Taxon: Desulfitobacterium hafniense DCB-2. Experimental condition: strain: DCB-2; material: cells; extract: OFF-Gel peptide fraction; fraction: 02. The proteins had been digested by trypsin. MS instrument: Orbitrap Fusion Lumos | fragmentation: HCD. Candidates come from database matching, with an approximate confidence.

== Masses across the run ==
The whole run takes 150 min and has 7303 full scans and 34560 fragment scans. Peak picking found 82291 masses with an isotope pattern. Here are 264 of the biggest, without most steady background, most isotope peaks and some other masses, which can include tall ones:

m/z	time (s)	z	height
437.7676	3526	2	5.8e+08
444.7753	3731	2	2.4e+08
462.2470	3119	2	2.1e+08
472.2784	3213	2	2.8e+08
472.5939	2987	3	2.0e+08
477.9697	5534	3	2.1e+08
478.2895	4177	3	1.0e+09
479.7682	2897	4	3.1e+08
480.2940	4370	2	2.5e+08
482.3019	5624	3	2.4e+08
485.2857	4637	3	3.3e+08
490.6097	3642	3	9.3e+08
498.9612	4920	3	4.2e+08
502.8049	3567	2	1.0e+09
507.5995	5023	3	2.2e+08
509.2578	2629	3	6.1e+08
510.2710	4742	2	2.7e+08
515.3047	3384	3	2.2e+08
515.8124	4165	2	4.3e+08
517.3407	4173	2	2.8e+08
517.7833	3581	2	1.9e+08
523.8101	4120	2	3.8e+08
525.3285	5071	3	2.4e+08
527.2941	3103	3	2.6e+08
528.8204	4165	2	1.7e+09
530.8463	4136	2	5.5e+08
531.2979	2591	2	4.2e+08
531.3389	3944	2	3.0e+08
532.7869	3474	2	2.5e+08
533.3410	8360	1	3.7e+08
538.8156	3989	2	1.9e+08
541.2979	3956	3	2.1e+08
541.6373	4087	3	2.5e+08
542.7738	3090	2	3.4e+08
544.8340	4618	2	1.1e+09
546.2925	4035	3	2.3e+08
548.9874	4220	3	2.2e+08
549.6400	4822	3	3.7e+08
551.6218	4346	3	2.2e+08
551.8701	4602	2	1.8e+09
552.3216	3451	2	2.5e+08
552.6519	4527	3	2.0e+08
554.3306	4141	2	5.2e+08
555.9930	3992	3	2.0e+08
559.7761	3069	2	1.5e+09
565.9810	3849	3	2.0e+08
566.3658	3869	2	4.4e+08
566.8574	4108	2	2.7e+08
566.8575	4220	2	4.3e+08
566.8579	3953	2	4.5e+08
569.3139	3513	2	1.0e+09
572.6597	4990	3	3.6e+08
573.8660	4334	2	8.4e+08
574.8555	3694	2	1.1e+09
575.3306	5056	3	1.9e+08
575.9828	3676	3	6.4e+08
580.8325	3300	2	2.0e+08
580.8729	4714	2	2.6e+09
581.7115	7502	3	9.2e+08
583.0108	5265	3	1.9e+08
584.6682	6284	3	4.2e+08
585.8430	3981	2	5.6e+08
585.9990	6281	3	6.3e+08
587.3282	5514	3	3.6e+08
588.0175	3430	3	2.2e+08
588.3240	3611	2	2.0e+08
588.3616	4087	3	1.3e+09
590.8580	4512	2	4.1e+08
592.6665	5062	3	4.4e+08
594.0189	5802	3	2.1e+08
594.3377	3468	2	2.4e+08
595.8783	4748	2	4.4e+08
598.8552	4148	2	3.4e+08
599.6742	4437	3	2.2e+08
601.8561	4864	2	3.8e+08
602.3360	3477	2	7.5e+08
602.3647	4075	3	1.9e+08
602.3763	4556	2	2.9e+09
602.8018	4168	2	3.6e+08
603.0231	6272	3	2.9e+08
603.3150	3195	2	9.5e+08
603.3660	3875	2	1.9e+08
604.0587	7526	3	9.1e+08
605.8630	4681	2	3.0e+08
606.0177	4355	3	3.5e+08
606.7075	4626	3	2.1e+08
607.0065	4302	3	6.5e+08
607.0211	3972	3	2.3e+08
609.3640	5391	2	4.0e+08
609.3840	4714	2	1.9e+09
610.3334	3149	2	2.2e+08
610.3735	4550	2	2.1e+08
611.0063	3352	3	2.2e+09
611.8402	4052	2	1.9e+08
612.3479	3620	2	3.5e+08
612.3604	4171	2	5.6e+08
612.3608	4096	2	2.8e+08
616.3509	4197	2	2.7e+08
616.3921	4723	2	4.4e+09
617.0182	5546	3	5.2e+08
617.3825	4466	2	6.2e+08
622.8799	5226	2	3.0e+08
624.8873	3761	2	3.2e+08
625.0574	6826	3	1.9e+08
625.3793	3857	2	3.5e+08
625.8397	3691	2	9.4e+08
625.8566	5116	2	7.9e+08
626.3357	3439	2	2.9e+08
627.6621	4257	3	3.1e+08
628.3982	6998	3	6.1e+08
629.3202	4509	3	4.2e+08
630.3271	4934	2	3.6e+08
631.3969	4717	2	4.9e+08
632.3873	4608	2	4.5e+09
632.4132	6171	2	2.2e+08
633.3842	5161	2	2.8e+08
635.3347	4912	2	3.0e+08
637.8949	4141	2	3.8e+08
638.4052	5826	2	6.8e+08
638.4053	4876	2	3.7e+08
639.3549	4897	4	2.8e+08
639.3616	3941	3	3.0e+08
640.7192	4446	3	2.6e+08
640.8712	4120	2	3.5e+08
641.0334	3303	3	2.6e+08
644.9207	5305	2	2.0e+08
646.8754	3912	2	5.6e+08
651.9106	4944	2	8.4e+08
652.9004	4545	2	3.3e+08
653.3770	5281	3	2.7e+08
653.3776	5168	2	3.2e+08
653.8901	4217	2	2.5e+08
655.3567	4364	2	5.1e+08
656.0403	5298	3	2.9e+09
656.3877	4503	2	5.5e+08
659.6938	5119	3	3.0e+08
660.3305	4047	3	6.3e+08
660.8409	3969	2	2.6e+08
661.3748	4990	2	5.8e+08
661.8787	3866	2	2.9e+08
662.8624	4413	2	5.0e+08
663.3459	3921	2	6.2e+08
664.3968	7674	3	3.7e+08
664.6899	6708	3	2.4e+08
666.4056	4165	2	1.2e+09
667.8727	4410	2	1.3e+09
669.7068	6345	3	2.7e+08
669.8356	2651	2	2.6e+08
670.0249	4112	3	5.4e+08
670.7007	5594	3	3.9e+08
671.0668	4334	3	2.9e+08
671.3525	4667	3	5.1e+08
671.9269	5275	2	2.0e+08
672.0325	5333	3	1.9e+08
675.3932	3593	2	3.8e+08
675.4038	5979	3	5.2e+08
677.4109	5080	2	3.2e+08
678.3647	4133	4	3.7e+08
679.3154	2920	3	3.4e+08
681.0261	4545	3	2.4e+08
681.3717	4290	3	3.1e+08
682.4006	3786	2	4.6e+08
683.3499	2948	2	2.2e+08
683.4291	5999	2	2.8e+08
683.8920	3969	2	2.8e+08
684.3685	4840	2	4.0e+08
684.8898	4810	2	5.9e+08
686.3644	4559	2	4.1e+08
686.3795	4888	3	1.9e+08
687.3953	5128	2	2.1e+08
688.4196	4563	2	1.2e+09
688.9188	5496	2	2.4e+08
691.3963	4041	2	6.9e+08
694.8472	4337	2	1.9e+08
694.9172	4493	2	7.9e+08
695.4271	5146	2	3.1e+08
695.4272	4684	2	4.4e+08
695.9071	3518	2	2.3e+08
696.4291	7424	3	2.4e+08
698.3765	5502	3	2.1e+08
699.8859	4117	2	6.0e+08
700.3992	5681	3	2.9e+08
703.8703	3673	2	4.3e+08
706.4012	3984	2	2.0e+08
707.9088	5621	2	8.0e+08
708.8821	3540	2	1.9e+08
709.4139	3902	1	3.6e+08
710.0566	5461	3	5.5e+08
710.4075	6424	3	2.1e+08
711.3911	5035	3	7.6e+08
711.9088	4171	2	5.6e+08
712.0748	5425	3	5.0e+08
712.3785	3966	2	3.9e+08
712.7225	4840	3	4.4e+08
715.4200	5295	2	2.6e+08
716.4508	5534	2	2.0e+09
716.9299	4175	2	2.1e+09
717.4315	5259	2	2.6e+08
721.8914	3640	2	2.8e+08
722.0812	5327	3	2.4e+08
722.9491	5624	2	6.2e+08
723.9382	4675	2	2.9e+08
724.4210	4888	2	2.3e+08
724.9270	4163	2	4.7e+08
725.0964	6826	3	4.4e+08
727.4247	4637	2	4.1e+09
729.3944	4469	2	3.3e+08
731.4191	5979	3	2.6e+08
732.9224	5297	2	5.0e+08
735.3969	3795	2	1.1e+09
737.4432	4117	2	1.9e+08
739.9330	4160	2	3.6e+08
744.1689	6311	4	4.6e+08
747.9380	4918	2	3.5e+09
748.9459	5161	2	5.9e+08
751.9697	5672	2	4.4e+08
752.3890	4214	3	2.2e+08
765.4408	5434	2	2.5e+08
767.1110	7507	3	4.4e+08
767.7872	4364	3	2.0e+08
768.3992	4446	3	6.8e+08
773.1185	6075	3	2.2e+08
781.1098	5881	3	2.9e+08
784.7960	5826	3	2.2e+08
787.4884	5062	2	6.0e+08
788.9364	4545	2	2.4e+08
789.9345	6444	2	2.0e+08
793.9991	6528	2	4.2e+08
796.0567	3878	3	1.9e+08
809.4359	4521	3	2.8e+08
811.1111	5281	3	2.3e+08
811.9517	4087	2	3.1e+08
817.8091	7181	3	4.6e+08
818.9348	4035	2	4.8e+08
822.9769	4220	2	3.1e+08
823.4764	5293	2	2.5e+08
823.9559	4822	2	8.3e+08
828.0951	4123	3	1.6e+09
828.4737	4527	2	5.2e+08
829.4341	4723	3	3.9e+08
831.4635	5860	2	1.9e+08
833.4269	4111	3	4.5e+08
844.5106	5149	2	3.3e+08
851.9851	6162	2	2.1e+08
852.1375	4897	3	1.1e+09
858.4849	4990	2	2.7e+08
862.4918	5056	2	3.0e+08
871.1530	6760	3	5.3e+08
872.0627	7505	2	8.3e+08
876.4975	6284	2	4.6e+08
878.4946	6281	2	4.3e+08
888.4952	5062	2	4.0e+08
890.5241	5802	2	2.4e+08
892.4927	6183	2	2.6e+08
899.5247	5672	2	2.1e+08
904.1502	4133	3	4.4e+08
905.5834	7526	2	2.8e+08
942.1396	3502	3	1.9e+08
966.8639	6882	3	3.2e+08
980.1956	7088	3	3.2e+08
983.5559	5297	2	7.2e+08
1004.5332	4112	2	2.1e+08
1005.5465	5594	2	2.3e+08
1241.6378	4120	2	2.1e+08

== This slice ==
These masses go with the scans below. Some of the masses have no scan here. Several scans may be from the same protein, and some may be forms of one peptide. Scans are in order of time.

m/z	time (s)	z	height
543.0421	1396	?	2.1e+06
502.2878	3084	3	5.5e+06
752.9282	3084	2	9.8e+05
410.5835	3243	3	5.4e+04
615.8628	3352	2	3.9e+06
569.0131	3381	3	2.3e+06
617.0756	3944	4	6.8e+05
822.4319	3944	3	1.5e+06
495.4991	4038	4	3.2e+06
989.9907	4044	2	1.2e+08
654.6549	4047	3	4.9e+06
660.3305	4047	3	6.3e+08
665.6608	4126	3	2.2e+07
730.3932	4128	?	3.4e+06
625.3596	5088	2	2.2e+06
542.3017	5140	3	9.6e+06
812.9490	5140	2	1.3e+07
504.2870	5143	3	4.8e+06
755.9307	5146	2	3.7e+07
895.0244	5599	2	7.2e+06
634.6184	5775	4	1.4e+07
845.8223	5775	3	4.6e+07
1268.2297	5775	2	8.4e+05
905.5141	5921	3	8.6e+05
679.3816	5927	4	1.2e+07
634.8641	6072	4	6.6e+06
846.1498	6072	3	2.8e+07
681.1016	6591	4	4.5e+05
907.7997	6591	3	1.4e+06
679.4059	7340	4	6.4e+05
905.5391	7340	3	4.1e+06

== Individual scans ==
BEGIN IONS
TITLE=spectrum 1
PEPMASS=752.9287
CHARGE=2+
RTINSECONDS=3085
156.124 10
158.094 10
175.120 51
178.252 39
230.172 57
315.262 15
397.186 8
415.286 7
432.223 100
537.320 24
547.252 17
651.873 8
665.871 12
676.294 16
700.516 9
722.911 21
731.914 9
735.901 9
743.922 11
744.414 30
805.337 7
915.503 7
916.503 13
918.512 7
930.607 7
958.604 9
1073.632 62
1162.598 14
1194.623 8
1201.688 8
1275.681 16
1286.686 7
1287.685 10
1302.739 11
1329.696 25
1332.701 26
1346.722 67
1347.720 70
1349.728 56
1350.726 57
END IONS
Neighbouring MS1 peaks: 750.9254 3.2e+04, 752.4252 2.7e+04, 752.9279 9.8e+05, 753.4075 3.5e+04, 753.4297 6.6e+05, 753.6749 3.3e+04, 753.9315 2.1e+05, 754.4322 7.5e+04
What each peak is: y1-NH3+ = 158.094 | y1+ = 175.120 | intact tag = 230.172 | a1+ = 315.262 | y3+ = 432.223 | b5++ = 537.320 | y4+ = 547.252 | b7++ = 665.871 | y5+ = 676.294 | b2+ = 700.516 | parent-H2O++ = 743.922 | parent-NH3++ = 744.414 | y6+ = 805.337 | a4+ = 930.607 | b4+ = 958.604 | b5+ = 1073.632 | y7+ = 1162.598 | b6+ = 1201.688
Match: (tmt)-IK(tmt)EEDQER [99%]

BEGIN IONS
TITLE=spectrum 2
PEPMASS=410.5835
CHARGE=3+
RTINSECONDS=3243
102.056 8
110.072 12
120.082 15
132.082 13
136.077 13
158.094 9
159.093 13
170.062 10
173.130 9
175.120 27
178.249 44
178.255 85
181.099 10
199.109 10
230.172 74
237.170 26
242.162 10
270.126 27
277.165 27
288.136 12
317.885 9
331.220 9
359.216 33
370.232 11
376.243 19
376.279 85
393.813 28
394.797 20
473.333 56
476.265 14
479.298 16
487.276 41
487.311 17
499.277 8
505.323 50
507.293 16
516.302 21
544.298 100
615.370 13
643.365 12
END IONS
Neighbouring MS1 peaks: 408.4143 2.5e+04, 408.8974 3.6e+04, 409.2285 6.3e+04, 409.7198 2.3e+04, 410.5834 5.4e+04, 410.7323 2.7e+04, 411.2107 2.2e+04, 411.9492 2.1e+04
What each peak is: imm. E = 102.056 | intact tag = 230.172 | y2++ = 237.170 | a1+ = 331.220 | b1+ = 359.216 | y1+ = 376.279 | y2+ = 473.333 | b2+ = 487.276 | a3+ = 516.302 | b3+ = 544.298 | parent++ = 615.370 | b4+ = 643.365
Match: (tmt)-EQGVNPK(tmt) [98%]

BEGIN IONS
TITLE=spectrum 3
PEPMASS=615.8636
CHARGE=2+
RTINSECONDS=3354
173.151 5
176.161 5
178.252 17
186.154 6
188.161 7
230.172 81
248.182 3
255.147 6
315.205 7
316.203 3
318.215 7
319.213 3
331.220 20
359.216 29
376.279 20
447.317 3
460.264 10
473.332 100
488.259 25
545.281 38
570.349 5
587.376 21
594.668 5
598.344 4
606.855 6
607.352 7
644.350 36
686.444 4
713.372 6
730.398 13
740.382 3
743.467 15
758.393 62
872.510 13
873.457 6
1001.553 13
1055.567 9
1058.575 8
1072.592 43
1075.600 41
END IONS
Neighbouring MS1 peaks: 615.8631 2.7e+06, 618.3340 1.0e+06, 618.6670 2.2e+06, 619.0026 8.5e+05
Against scan 2, the neutral mass is about 0.98 Da heavier. Shared peaks include scan 2's b1+, y1+ and y2+. Shifted by that mass: that scan's b2+ to 488.259, b3+ to 545.281, b4+ to 644.350.
What each peak is: intact tag = 230.172 | a1+ = 331.220 | b1+ = 359.216 | y1+ = 376.279 | a2+ = 460.264 | y2+ = 473.332 | b2+ = 488.259 | b3+ = 545.281 | y3-NH3+ = 570.349 | y3+ = 587.376 | parent-H2O++ = 606.855 | parent-NH3++ = 607.352 | b4+ = 644.350 | y4+ = 686.444 | a5+ = 730.398 | b5-H2O+ = 740.382 | y5+ = 743.467 | b5+ = 758.393 | y6+ = 872.510
Match: (tmt)-EQ(deam)GVNPK(tmt) [99%]

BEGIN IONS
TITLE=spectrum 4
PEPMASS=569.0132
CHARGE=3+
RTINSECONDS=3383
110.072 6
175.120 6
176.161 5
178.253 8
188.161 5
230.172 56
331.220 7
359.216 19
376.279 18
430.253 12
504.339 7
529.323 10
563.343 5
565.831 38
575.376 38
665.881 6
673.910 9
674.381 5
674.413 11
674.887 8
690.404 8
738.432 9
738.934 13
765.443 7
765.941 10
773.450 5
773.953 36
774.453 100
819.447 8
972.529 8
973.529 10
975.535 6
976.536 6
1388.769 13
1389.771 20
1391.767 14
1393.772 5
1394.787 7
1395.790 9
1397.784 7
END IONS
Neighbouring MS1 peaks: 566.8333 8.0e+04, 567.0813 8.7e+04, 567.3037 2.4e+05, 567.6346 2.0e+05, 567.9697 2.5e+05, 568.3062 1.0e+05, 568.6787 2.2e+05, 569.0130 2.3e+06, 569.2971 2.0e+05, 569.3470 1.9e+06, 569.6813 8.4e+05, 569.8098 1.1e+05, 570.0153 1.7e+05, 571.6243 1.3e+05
What each peak is: intact tag = 230.172 | a1+ = 331.220 | b1+ = 359.216 | y1+ = 376.279 | b2+ = 430.253 | y2+ = 504.339 | b3+ = 529.323 | parent-NH3+++ = 563.343 | b6++ = 565.831 | y3+ = 575.376 | y8++ = 673.910 | y8++ M+1 = 674.413 | y4+ = 690.404 | y5+ = 819.447
Match: (tmt)-EAVK(tmt)EDAQK(tmt) [99%]

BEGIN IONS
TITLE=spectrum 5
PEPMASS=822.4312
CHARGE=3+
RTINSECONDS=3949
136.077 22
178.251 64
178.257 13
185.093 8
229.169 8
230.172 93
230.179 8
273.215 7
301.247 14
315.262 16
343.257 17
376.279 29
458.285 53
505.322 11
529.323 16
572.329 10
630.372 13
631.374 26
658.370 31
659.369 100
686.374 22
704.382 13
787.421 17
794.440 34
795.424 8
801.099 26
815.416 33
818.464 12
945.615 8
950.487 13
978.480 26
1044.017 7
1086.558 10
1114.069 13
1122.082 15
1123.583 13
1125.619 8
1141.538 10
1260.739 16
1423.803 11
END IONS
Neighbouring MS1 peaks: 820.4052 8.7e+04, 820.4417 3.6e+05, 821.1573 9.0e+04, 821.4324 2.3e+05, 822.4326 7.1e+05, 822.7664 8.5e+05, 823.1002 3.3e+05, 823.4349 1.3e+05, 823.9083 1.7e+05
What each peak is: imm. Y = 136.077 | intact tag = 230.172 | a1+ = 315.262 | b1+ = 343.257 | y1+ = 376.279 | b2+ = 458.285 | y2+ = 505.322 | b3+ = 572.329 | b4+ = 686.374 | a5+ = 787.421 | parent-CH4SO+++ = 801.099 | b5+ = 815.416 | y4-CH4SO+ = 945.615 | a6+ = 950.487 | b6+ = 978.480 | b7+ = 1141.538 | y7-CH4SO+ = 1260.739 | y8-CH4SO+ = 1423.803
Match: (tmt)-IDNNEYYSNNM(ox)K(tmt)EK(tmt) [99%]

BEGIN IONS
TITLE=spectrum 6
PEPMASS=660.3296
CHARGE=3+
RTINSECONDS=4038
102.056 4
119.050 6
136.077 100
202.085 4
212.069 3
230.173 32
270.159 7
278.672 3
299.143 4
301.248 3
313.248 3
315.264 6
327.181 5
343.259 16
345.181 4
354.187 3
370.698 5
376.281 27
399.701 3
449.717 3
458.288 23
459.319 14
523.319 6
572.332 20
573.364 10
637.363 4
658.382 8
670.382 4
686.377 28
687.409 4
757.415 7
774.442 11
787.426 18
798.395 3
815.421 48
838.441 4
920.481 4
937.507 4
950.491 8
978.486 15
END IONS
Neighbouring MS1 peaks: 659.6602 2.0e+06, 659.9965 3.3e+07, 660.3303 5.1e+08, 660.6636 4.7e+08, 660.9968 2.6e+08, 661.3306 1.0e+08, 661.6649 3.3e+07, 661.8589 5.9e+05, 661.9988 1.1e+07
Against scan 5, the neutral mass is about 486.30 Da lighter. The peaks in common include scan 5's b1+, b2+, b3+, b4+, b5+, b6+ and y1+.
What each peak is: imm. E = 102.056 | imm. Y = 136.077 | internal SN = 202.085 | intact tag = 230.173 | a1+ = 315.264 | b1+ = 343.259 | y1+ = 376.281 | b2+ = 458.288 | y2-CH4SO+ = 459.319 | y2+ = 523.319 | b3+ = 572.332 | y3-CH4SO+ = 573.364 | y3+ = 637.363 | a4+ = 658.382 | b4+ = 686.377 | y4-CH4SO+ = 687.409 | y5-CH4SO+ = 774.442 | a5+ = 787.426 | b5-NH3+ = 798.395 | b5+ = 815.421 | y5+ = 838.441 | y6-CH4SO+ = 937.507 | a6+ = 950.491 | b6+ = 978.486
Match: (tmt)-IDNNEYYSNNM(ox)K(tmt) [99%]

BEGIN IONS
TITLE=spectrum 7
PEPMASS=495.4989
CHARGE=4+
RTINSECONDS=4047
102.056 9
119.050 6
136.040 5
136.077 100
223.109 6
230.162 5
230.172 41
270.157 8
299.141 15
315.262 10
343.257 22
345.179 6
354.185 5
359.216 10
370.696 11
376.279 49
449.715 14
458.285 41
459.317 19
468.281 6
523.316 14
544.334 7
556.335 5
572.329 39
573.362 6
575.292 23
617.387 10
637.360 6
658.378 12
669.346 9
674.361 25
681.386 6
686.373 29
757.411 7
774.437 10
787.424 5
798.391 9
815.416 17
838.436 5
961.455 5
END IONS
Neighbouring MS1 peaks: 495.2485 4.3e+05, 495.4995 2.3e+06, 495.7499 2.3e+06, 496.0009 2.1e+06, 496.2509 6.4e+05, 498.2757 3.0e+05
Same neutral mass as scan 6, at another charge and at about the same time. Shared peaks include scan 6's b2+, b3+, b4+, b5+, y1+, y2+, y3+ and y5+.
What each peak is: imm. E = 102.056 | imm. Y = 136.077 | intact tag = 230.172 | a1+ = 315.262 | b1+ = 343.257 | y1+ = 376.279 | b2+ = 458.285 | y2-CH4SO+ = 459.317 | y2+ = 523.316 | a3+ = 544.334 | b3+ = 572.329 | y3-CH4SO+ = 573.362 | y3+ = 637.360 | a4+ = 658.378 | b4-NH3+ = 669.346 | b4+ = 686.373 | y5-CH4SO+ = 774.437 | a5+ = 787.424 | b5-NH3+ = 798.391 | b5+ = 815.416 | y5+ = 838.436 | b6-NH3+ = 961.455
Match: (tmt)-IDNNEYYSNNM(ox)K(tmt) [99%]

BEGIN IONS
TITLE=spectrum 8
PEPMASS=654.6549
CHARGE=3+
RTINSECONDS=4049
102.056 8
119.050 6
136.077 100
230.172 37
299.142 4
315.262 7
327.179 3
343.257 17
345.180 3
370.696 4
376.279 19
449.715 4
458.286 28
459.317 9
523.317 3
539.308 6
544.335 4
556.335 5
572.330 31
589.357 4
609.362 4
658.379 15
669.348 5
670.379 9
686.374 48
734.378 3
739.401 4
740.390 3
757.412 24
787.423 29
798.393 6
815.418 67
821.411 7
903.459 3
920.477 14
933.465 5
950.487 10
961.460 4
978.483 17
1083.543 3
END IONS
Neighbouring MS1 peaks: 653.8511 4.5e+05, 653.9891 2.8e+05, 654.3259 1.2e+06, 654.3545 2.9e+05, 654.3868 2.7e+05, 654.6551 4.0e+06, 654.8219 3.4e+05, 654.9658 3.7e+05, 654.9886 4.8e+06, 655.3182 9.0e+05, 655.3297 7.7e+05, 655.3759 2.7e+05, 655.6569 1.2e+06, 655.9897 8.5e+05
What each peak is: imm. E = 102.056 | imm. Y = 136.077 | intact tag = 230.172 | a1+ = 315.262 | b1+ = 343.257 | y1+ = 376.279 | b2+ = 458.286 | y2-CH4SO+ = 459.317 | y2+ = 523.317 | a3+ = 544.335 | y3-CH4SO+ = 556.335 | b3+ = 572.330 | a4+ = 658.379 | b4-NH3+ = 669.348 | y4-CH4SO+ = 670.379 | b4+ = 686.374 | y4+ = 734.378 | y5-CH4SO+ = 757.412 | a5+ = 787.423 | b5-NH3+ = 798.393 | b5+ = 815.418 | y5+ = 821.411 | y6-CH4SO+ = 920.477 | a6+ = 950.487 | b6-NH3+ = 961.460 | b6+ = 978.483 | y7-CH4SO+ = 1083.543
Match: (tmt)-IDNNEYYSNN(-nh3)M(ox)K(tmt) [35%]; or (tmt)-IDNNEYYSN(-nh3)NM(ox)K(tmt) [35%]

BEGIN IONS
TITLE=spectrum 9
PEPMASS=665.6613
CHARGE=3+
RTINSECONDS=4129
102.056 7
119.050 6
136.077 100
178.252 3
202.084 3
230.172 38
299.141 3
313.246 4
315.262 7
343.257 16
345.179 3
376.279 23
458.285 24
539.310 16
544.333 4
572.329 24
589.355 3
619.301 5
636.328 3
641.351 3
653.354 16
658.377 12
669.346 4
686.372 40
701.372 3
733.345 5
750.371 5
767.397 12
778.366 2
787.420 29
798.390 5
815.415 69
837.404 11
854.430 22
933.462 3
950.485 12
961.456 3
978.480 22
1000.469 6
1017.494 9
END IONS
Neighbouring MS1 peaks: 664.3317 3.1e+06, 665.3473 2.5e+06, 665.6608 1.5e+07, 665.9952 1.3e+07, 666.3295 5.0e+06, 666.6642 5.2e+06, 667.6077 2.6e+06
Relative to scan 6, this peptide measures about 16.00 Da heavier. Shared peaks include scan 6's b1+, b2+, b3+, b4+, b5+, b6+ and y1+. Shifted by that mass: scan 6's y2+ to 539.310, y3+ to 653.354, y5+ to 854.430.
What each peak is: imm. E = 102.056 | imm. Y = 136.077 | internal SN = 202.084 | intact tag = 230.172 | a1+ = 315.262 | b1+ = 343.257 | y1+ = 376.279 | b2+ = 458.285 | y2+ = 539.310 | a3+ = 544.333 | b3+ = 572.329 | y3-NH3+ = 636.328 | y3+ = 653.354 | a4+ = 658.377 | b4-NH3+ = 669.346 | b4+ = 686.372 | y4-NH3+ = 750.371 | y4+ = 767.397 | a5+ = 787.420 | b5-NH3+ = 798.390 | b5+ = 815.415 | y5-NH3+ = 837.404 | y5+ = 854.430 | a6+ = 950.485 | b6-NH3+ = 961.456 | b6+ = 978.480 | y6-NH3+ = 1000.469 | y6+ = 1017.494
Match: (tmt)-IDNNEYYSNNM(diox)K(tmt) [90%]

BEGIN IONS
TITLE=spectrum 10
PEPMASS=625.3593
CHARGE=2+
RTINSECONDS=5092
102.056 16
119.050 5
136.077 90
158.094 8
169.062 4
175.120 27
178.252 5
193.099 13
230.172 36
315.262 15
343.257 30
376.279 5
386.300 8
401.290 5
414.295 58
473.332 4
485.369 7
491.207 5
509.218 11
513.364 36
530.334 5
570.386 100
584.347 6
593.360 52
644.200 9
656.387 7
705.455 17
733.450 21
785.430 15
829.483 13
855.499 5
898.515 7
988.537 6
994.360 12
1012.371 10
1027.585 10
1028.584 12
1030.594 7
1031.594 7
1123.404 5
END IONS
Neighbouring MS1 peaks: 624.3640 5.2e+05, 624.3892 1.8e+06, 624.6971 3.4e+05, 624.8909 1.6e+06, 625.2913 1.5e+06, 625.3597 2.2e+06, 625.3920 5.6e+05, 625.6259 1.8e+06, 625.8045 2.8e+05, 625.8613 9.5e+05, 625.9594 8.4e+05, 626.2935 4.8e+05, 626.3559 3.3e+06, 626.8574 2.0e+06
What each peak is: imm. E = 102.056 | y1-NH3+ = 158.094 | y1+ = 175.120 | intact tag = 230.172 | y3+ = 401.290 | y4+ = 530.334 | y7-CH4SO+ = 855.499
Match: (tmt)-TM(ox)IEELIR [90%]

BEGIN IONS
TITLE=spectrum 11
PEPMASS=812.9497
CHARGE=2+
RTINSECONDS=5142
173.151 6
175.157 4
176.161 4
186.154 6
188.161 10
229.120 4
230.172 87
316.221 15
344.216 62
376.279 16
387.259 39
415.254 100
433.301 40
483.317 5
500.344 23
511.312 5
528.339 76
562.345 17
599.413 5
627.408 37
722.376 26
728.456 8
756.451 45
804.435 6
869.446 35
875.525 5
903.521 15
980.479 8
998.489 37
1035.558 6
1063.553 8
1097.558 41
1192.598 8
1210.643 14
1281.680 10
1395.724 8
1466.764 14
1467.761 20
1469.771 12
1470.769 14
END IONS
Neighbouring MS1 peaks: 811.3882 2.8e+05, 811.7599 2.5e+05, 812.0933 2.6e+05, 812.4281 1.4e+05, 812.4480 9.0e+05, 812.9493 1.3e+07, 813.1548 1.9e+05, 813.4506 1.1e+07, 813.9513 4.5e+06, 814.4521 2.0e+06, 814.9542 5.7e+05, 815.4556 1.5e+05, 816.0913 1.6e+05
What each peak is: internal VE = 229.120 | intact tag = 230.172 | a1+ = 316.221 | b1+ = 344.216 | y1+ = 376.279 | a2+ = 387.259 | b2+ = 415.254 | y2+ = 433.301 | a3+ = 500.344 | b3-NH3+ = 511.312 | b3+ = 528.339 | y3+ = 562.345 | a4+ = 599.413 | b4+ = 627.408 | y4+ = 722.376 | a5+ = 728.456 | b5+ = 756.451 | parent-NH3++ = 804.435 | y5+ = 869.446 | a6+ = 875.525 | b6+ = 903.521 | y6-H2O+ = 980.479 | y6+ = 998.489 | a7+ = 1035.558 | b7+ = 1063.553 | y7+ = 1097.558 | b8+ = 1192.598 | y8+ = 1210.643 | y9+ = 1281.680
Match: (tmt)-NAIVEFC(cam)EGK(tmt) [99%]

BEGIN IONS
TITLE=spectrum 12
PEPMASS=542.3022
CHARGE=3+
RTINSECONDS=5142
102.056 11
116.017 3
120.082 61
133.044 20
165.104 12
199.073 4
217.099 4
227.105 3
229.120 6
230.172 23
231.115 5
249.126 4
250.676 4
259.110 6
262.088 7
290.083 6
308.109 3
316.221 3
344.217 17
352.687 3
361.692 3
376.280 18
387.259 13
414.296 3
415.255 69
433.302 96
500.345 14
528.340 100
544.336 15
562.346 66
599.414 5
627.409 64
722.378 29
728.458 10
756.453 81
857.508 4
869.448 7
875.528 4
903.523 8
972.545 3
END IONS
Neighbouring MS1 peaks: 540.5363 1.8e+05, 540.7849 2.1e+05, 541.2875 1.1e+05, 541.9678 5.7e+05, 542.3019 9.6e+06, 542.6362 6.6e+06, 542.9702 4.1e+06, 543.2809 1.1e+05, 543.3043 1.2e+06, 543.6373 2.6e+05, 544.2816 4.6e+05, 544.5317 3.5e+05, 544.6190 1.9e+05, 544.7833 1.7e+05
Same neutral mass as scan 11, in a different charge state and at about the same time. Shared peaks include scan 11's b4+, b5+, b6+, y1+, y2+, y3+, y4+ and y5+.
What each peak is: imm. E = 102.056 | imm. F = 120.082 | imm. C(cam) = 133.044 | internal VE = 229.120 | intact tag = 230.172 | internal C(cam)E-CO = 262.088 | internal C(cam)E = 290.083 | internal FC(cam) = 308.109 | a1+ = 316.221 | b1+ = 344.217 | y4-H2O++ = 352.687 | y4++ = 361.692 | y1+ = 376.280 | a2+ = 387.259 | b2+ = 415.255 | y2+ = 433.302 | a3+ = 500.345 | b3+ = 528.340 | y3-H2O+ = 544.336 | y3+ = 562.346 | a4+ = 599.414 | b4+ = 627.409 | y4+ = 722.378 | a5+ = 728.458 | b5+ = 756.453 | y5+ = 869.448 | a6+ = 875.528 | b6+ = 903.523
Match: (tmt)-NAIVEFC(cam)EGK(tmt) [99%]

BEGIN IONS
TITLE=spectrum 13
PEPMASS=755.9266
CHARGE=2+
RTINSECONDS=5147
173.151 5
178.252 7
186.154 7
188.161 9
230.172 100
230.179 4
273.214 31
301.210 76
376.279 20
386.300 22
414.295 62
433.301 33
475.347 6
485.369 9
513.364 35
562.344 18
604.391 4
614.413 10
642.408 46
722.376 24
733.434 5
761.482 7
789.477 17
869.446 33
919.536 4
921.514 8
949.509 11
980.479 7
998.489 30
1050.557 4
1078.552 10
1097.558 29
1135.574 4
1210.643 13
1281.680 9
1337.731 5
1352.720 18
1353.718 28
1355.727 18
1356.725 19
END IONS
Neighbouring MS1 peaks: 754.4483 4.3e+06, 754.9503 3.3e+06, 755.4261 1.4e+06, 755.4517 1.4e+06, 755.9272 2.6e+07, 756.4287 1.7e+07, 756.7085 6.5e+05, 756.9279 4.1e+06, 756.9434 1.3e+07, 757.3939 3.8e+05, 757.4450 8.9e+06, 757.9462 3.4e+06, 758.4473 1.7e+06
Against scan 12, the neutral mass is about 114.05 Da lighter. The peaks in common include scan 12's y1+, y2+, y3+, y4+ and y5+. Moved by the same mass: scan 12's b2+ to 301.210 (b1+ here), b3+ to 414.295 (b2+ here), b4+ to 513.364 (b3+ here), b5+ to 642.408 (b4+ here), b6+ to 789.477 (b5+ here).
What each peak is: intact tag = 230.172 | a1+ = 273.214 | b1+ = 301.210 | y1+ = 376.279 | a2+ = 386.300 | b2+ = 414.295 | y2+ = 433.301 | a3+ = 485.369 | b3+ = 513.364 | y3+ = 562.344 | a4+ = 614.413 | b4+ = 642.408 | y4+ = 722.376 | a5+ = 761.482 | b5+ = 789.477 | y5+ = 869.446 | a6+ = 921.514 | b6+ = 949.509 | y6-H2O+ = 980.479 | y6+ = 998.489 | a7+ = 1050.557 | b7+ = 1078.552 | y7+ = 1097.558 | b8+ = 1135.574 | y8+ = 1210.643
Match: (tmt)-AIVEFC(cam)EGK(tmt) [99%]

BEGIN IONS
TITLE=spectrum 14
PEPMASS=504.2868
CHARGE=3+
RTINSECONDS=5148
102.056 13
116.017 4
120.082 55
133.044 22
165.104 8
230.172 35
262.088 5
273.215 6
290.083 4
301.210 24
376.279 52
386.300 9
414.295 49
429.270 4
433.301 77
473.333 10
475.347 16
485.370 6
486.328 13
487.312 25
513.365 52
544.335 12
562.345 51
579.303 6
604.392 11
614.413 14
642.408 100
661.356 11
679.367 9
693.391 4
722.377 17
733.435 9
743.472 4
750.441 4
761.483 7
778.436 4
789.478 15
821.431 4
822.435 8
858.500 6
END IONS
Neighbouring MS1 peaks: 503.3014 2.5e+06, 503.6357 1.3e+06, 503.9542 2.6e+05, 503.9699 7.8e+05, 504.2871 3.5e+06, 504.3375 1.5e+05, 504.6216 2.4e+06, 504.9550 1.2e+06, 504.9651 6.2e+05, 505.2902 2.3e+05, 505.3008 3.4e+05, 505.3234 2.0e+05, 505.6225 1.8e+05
Same neutral mass as scan 13, at another charge and at about the same time. Recurring here: that scan's b2+, b3+, b4+, b5+, y1+, y2+, y3+ and y4+.
What each peak is: imm. E = 102.056 | imm. F = 120.082 | imm. C(cam) = 133.044 | intact tag = 230.172 | internal C(cam)E-CO = 262.088 | a1+ = 273.215 | internal C(cam)E = 290.083 | b1+ = 301.210 | y1+ = 376.279 | a2+ = 386.300 | b2+ = 414.295 | y2+ = 433.301 | a3+ = 485.370 | b3+ = 513.365 | y3-H2O+ = 544.335 | y3+ = 562.345 | a4+ = 614.413 | b4+ = 642.408 | y4+ = 722.377 | a5+ = 761.483 | b5+ = 789.478
Match: (tmt)-AIVEFC(cam)EGK(tmt) [99%]

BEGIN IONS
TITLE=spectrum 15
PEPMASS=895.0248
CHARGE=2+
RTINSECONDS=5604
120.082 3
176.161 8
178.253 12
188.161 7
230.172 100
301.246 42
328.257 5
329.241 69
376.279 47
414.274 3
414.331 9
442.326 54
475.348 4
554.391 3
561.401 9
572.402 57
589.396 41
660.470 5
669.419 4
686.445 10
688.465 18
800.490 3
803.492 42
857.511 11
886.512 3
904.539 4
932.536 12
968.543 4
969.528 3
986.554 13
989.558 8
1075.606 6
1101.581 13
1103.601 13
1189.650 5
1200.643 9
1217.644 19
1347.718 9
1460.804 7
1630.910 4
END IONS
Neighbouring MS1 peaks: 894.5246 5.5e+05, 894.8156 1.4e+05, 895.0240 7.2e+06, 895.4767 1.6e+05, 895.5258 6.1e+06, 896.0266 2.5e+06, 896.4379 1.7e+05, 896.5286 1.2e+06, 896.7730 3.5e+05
What each peak is: imm. F = 120.082 | intact tag = 230.172 | a1+ = 301.246 | b1+ = 329.241 | y1+ = 376.279 | a2+ = 414.331 | b2+ = 442.326 | y2+ = 475.348 | y3-H2O+ = 554.391 | a3+ = 561.401 | y3+ = 572.402 | b3+ = 589.396 | a4+ = 660.470 | y4-NH3+ = 669.419 | y4+ = 686.445 | b4+ = 688.465 | y5+ = 800.490 | b5+ = 803.492 | y6+ = 857.511 | parent-NH3++ = 886.512 | a6+ = 904.539 | b6+ = 932.536 | y7-H2O+ = 968.543 | y7-NH3+ = 969.528 | y7+ = 986.554 | b7+ = 989.558 | a8+ = 1075.606 | y8+ = 1101.581 | b8+ = 1103.601 | a9+ = 1189.650 | y9+ = 1200.643 | b9+ = 1217.644 | y10+ = 1347.718 | y11+ = 1460.804
Match: (tmt)-VIFVDEGNNPVK(tmt) [99%]

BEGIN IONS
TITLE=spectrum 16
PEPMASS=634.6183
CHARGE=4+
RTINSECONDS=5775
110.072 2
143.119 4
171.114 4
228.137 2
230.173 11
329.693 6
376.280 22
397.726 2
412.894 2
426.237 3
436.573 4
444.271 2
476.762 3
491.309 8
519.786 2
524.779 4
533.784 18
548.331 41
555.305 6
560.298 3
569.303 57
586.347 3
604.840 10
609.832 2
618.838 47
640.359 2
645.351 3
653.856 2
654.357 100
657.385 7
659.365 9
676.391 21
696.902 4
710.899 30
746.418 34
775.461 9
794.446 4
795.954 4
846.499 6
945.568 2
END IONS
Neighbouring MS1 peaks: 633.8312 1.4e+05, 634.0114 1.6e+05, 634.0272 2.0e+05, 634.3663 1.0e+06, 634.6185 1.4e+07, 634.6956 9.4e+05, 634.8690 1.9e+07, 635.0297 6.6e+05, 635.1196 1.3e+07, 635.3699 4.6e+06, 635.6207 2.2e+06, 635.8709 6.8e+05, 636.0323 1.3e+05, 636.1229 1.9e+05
What each peak is: imm. H = 110.072 | internal AV-CO = 143.119 | internal AV = 171.114 | internal VQ = 228.137 | intact tag = 230.173 | y4-H2O++ = 329.693 | y1+ = 376.280 | b6++ = 397.726 | b7++ = 426.237 | b2+ = 444.271 | b8++ = 476.762 | y2+ = 491.309 | b9-H2O++ = 524.779 | b9++ = 533.784 | y3+ = 548.331 | b10-H2O++ = 560.298 | b10++ = 569.303 | b4+ = 586.347 | b11-H2O++ = 609.832 | b11++ = 618.838 | b12-H2O++ = 645.351 | b12++ = 654.357 | b5+ = 657.385 | y4-NH3+ = 659.365 | y4+ = 676.391 | b13++ = 710.899 | b14++ = 746.418 | y5+ = 775.461 | b6+ = 794.446 | b15++ = 795.954 | y6+ = 846.499 | y7+ = 945.568
Match: (tmt)-VDAAAHGTNAVAIAVVAVQGDK(tmt) [99%]

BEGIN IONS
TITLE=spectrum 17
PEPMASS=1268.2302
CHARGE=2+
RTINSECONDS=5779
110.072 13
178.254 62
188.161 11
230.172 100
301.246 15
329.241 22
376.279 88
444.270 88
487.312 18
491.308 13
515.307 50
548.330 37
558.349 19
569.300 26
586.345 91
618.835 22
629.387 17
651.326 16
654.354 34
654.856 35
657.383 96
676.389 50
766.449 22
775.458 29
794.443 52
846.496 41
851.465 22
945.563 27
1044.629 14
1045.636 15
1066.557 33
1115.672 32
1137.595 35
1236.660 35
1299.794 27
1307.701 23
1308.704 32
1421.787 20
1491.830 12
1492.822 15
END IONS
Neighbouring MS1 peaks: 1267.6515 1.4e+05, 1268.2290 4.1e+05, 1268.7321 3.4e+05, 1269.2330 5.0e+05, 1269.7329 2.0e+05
Same neutral mass as scan 16, in a different charge state and at about the same time. The peaks in common include scan 16's b12++, y1+, y2+, y3+, y4+, y5+, y6+ and y7+.
What each peak is: imm. H = 110.072 | intact tag = 230.172 | a1+ = 301.246 | b1+ = 329.241 | y1+ = 376.279 | b2+ = 444.270 | a3+ = 487.312 | y2+ = 491.308 | b3+ = 515.307 | y3+ = 548.330 | a4+ = 558.349 | b4+ = 586.345 | b11++ = 618.835 | a5+ = 629.387 | b12++ = 654.354 | b12++ M+1 = 654.856 | b5+ = 657.383 | y4+ = 676.389 | a6+ = 766.449 | y5+ = 775.458 | b6+ = 794.443 | y6+ = 846.496 | b7+ = 851.465 | y7+ = 945.563 | y8+ = 1044.629 | y8+ M+1 = 1045.636 | b9+ = 1066.557 | y9+ = 1115.672 | b10+ = 1137.595 | b11+ = 1236.660 | y11+ = 1299.794 | b12+ = 1307.701 | b12+ M+1 = 1308.704 | b14+ = 1491.830 | b14+ M+1 = 1492.822
Match: (tmt)-VDAAAHGTNAVAIAVVAVQGDK(tmt) [99%]

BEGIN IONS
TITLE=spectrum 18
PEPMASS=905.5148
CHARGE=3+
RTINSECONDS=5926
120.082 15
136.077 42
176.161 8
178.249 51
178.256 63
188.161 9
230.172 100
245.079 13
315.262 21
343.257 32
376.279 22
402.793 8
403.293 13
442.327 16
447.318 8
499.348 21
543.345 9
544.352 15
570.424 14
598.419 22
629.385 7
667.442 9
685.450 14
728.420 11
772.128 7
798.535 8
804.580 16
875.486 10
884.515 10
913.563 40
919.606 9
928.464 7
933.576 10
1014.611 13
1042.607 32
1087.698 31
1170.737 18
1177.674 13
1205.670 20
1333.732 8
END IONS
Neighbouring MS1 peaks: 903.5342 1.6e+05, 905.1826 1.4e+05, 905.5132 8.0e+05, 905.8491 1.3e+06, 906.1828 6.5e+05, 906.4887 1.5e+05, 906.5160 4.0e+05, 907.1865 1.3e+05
What each peak is: imm. F = 120.082 | imm. Y = 136.077 | intact tag = 230.172 | internal DE = 245.079 | a1+ = 315.262 | b1+ = 343.257 | y1+ = 376.279 | y3++ = 402.793 | b2+ = 442.327 | y2+ = 447.318 | b3+ = 499.348 | y6++ = 544.352 | a4+ = 570.424 | b4+ = 598.419 | b5-H2O+ = 667.442 | b5+ = 685.450 | b6+ = 798.535 | y3+ = 804.580 | b7+ = 913.563 | y4+ = 919.606 | a8+ = 1014.611 | b8+ = 1042.607 | y6+ = 1087.698 | y7-CH4SO+ = 1170.737 | a9+ = 1177.674 | b9+ = 1205.670 | b10+ = 1333.732
Match: (tmt)-IVGVSLDEYQFM(ox)PADK(tmt)AK(tmt) [99%]

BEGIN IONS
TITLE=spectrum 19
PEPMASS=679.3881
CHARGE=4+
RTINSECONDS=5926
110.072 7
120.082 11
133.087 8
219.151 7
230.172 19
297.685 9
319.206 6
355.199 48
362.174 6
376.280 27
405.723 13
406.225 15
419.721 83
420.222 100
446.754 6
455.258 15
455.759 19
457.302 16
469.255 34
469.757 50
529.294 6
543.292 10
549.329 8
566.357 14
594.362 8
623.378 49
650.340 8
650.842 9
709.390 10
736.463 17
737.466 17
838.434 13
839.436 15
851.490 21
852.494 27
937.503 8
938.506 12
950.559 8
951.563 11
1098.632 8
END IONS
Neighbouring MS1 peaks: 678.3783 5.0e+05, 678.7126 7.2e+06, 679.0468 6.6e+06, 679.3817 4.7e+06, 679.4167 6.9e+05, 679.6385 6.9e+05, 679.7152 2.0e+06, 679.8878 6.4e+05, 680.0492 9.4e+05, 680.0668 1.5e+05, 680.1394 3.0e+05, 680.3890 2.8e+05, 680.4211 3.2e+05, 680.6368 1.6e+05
What each peak is: imm. F = 120.082 | intact tag = 230.172 | y1+ = 376.280
Match: (tmt)-IVGVSLDEYQFM(ox)PADK(tmt)AK(tmt) [60%]

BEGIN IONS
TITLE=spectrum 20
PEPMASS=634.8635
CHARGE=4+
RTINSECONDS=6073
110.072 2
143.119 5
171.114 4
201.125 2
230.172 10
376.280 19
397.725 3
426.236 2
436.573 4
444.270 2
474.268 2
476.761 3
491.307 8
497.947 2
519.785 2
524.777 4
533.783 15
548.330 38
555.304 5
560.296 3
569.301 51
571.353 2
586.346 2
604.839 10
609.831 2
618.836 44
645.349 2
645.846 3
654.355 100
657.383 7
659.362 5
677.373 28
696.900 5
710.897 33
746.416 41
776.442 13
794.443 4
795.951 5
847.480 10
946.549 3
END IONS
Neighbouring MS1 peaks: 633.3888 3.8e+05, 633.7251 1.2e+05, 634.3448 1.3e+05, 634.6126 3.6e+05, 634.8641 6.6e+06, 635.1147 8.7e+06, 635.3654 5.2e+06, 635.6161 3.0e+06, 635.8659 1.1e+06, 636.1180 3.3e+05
Compared with scan 17, the neutral mass is about 0.98 Da heavier. Shared peaks include that scan's b4+, b5+, b6+, b11++, b12++, y1+, y2+ and y3+. Shifted by that mass: that scan's y4+ to 677.373, y5+ to 776.442, y6+ to 847.480, y7+ to 946.549.
What each peak is: imm. H = 110.072 | internal AV-CO = 143.119 | internal AV = 171.114 | intact tag = 230.172 | y1+ = 376.280 | b6++ = 397.725 | b7++ = 426.236 | b2+ = 444.270 | b8++ = 476.761 | y2+ = 491.307 | b9-H2O++ = 524.777 | b9++ = 533.783 | y3+ = 548.330 | b10-H2O++ = 560.296 | b10++ = 569.301 | b4+ = 586.346 | b11-H2O++ = 609.831 | b11++ = 618.836 | b12-H2O++ = 645.349 | b12-NH3++ = 645.846 | b12++ = 654.355 | b5+ = 657.383 | y4-H2O+ = 659.362 | y4+ = 677.373 | b13++ = 710.897 | b14++ = 746.416 | y5+ = 776.442 | b6+ = 794.443 | b15++ = 795.951 | y6+ = 847.480 | y7+ = 946.549
Match: (tmt)-VDAAAHGTNAVAIAVVAVQ(deam)GDK(tmt) [99%]

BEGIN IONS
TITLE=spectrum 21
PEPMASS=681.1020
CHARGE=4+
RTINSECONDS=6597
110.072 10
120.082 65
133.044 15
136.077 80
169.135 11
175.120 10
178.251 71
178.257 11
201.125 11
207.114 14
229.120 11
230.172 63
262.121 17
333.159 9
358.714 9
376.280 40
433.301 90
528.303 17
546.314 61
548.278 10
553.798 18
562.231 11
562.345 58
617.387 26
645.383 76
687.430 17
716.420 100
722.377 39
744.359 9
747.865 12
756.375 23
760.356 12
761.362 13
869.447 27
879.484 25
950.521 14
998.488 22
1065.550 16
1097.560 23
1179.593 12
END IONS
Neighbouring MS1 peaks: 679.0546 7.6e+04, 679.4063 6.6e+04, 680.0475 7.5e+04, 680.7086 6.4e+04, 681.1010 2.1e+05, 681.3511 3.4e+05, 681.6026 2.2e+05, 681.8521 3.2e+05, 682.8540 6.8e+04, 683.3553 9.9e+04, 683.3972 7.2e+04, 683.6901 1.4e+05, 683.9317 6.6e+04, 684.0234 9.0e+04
Against scan 11, this peptide measures about 1096.49 Da heavier. The peaks in common include scan 11's y1+, y2+, y3+, y4+, y5+, y6+ and y7+.
What each peak is: imm. F = 120.082 | imm. C(cam) = 133.044 | imm. Y = 136.077 | internal TV = 201.125 | internal VE = 229.120 | intact tag = 230.172 | internal NF = 262.121 | internal FNA = 333.159 | y1+ = 376.280 | y2+ = 433.301 | b4-H2O+ = 528.303 | b4+ = 546.314 | y3+ = 562.345 | a5+ = 617.387 | b5+ = 645.383 | b6+ = 716.420 | y4+ = 722.377 | y5+ = 869.447 | b7+ = 879.484 | b8+ = 950.521 | y6+ = 998.488 | b9+ = 1065.550 | y7+ = 1097.560 | b10+ = 1179.593
Match: (tmt)-AGSTVAYADNFNAIVEFC(cam)EGK(tmt) [99%]

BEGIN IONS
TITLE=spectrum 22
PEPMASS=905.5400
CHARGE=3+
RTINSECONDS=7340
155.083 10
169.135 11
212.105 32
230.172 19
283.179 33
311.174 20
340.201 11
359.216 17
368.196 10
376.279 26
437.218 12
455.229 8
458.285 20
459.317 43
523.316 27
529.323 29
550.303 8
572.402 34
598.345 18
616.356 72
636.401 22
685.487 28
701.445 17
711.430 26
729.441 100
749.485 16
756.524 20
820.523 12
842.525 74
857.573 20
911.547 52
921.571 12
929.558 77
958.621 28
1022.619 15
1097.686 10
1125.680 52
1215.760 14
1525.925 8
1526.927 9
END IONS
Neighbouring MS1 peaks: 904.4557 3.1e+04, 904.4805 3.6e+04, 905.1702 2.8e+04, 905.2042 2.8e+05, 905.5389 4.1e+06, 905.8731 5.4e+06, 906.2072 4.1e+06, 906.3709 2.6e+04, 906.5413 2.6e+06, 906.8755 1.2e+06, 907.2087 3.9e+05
What each peak is: internal PG = 155.083 | internal PGG = 212.105 | intact tag = 230.172 | internal VPGG = 311.174 | b1+ = 359.216 | internal PGGVG = 368.196 | y1+ = 376.279 | internal PGGVGS = 455.229 | b2+ = 458.285 | y2-CH4SO+ = 459.317 | y2+ = 523.316 | b3+ = 529.323 | y3-CH4SO+ = 572.402 | b4-H2O+ = 598.345 | b4+ = 616.356 | y3+ = 636.401 | y4-CH4SO+ = 685.487 | a5+ = 701.445 | b5-H2O+ = 711.430 | b5+ = 729.441 | y4+ = 749.485 | y5-CH4SO+ = 756.524 | y5+ = 820.523 | b6+ = 842.525 | y6-CH4SO+ = 857.573 | b7-H2O+ = 911.547 | y6+ = 921.571 | b7+ = 929.558 | y7-CH4SO+ = 958.621 | y7+ = 1022.619 | a9+ = 1097.686 | b9+ = 1125.680 | y10-CH4SO+ = 1215.760 | y14-CH4SO+ = 1525.925 | y14-CH4SO+ M+1 = 1526.927
Match: (tmt)-EVASLISPVPGGVGSLTTALIM(ox)K(tmt) [99%]

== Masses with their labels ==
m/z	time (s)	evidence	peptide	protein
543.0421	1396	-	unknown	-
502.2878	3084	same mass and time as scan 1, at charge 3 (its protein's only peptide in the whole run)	(tmt)-IK(tmt)EEDQER	Tfp pilus assembly protein ATPase PilM-like protein (B8FQA6) (rests on one peptide)
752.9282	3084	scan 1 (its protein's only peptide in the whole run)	(tmt)-IK(tmt)EEDQER	Tfp pilus assembly protein ATPase PilM-like protein (B8FQA6) (rests on one peptide)
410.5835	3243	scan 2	(tmt)-EQGVNPK(tmt)	folD2
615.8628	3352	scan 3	(tmt)-EQ(deam)GVNPK(tmt)	folD2
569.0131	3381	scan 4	(tmt)-EAVK(tmt)EDAQK(tmt)	GCN5-related N-acetyltransferase (B8FWA0)
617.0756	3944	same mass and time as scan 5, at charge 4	(tmt)-IDNNEYYSNNM(ox)K(tmt)EK(tmt)	Uncharacterized protein (B8FRH6)
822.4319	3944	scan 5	(tmt)-IDNNEYYSNNM(ox)K(tmt)EK(tmt)	Uncharacterized protein (B8FRH6)
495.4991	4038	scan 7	(tmt)-IDNNEYYSNNM(ox)K(tmt)	Uncharacterized protein (B8FRH6)
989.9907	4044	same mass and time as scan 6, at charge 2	(tmt)-IDNNEYYSNNM(ox)K(tmt)	Uncharacterized protein (B8FRH6)
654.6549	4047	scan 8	(tmt)-IDNNEYYSNN(-nh3)M(ox)K(tmt) (only a guess)	Uncharacterized protein (B8FRH6), if the peptide is right
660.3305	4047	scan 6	(tmt)-IDNNEYYSNNM(ox)K(tmt)	Uncharacterized protein (B8FRH6)
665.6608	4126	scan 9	(tmt)-IDNNEYYSNNM(diox)K(tmt)	Uncharacterized protein (B8FRH6)
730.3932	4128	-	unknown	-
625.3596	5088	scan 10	(tmt)-TM(ox)IEELIR	GCN5-related N-acetyltransferase (B8FWA0)
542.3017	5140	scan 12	(tmt)-NAIVEFC(cam)EGK(tmt)	Uncharacterized protein (B8FRH6)
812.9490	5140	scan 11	(tmt)-NAIVEFC(cam)EGK(tmt)	Uncharacterized protein (B8FRH6)
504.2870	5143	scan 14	(tmt)-AIVEFC(cam)EGK(tmt)	Uncharacterized protein (B8FRH6)
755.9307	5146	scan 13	(tmt)-AIVEFC(cam)EGK(tmt)	Uncharacterized protein (B8FRH6)
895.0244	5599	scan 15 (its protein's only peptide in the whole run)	(tmt)-VIFVDEGNNPVK(tmt)	panD (rests on one peptide)
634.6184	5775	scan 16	(tmt)-VDAAAHGTNAVAIAVVAVQGDK(tmt)	Uncharacterized protein (B8FRH6)
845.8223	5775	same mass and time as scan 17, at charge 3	(tmt)-VDAAAHGTNAVAIAVVAVQGDK(tmt)	Uncharacterized protein (B8FRH6)
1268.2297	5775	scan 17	(tmt)-VDAAAHGTNAVAIAVVAVQGDK(tmt)	Uncharacterized protein (B8FRH6)
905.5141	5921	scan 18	(tmt)-IVGVSLDEYQFM(ox)PADK(tmt)AK(tmt)	Uncharacterized protein (B8FRH6)
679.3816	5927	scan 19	(tmt)-IVGVSLDEYQFM(ox)PADK(tmt)AK(tmt) (uncertain)	Uncharacterized protein (B8FRH6), if the peptide is right
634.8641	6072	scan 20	(tmt)-VDAAAHGTNAVAIAVVAVQ(deam)GDK(tmt)	Uncharacterized protein (B8FRH6)
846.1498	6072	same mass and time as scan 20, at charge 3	(tmt)-VDAAAHGTNAVAIAVVAVQ(deam)GDK(tmt)	Uncharacterized protein (B8FRH6)
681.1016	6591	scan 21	(tmt)-AGSTVAYADNFNAIVEFC(cam)EGK(tmt)	Uncharacterized protein (B8FRH6)
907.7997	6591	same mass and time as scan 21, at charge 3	(tmt)-AGSTVAYADNFNAIVEFC(cam)EGK(tmt)	Uncharacterized protein (B8FRH6)
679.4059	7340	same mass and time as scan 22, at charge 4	(tmt)-EVASLISPVPGGVGSLTTALIM(ox)K(tmt)	folD2
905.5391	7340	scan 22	(tmt)-EVASLISPVPGGVGSLTTALIM(ox)K(tmt)	folD2

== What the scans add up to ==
- Scans 2, 3 and 22: 2 peptides of Bifunctional protein FolD 2 (folD2, Q24UZ7). These scans cover residues 27-33 and 248-270 of its 284 residues.
- Scans 4 and 10: 2 peptides of GCN5-related N-acetyltransferase (Dhaf_2686, B8FWA0). These scans cover residues 16-24 and 113-120 of its 178 residues.
- Scans 5, 6, 7, 9, 11, 12, 13, 14, 16, 17, 18, 20 and 21: 7 peptides of Uncharacterized protein (Dhaf_3720, B8FRH6). These scans cover residues 41-80 and 104-138 of its 183 residues. Scans 8 and 19 may belong here too.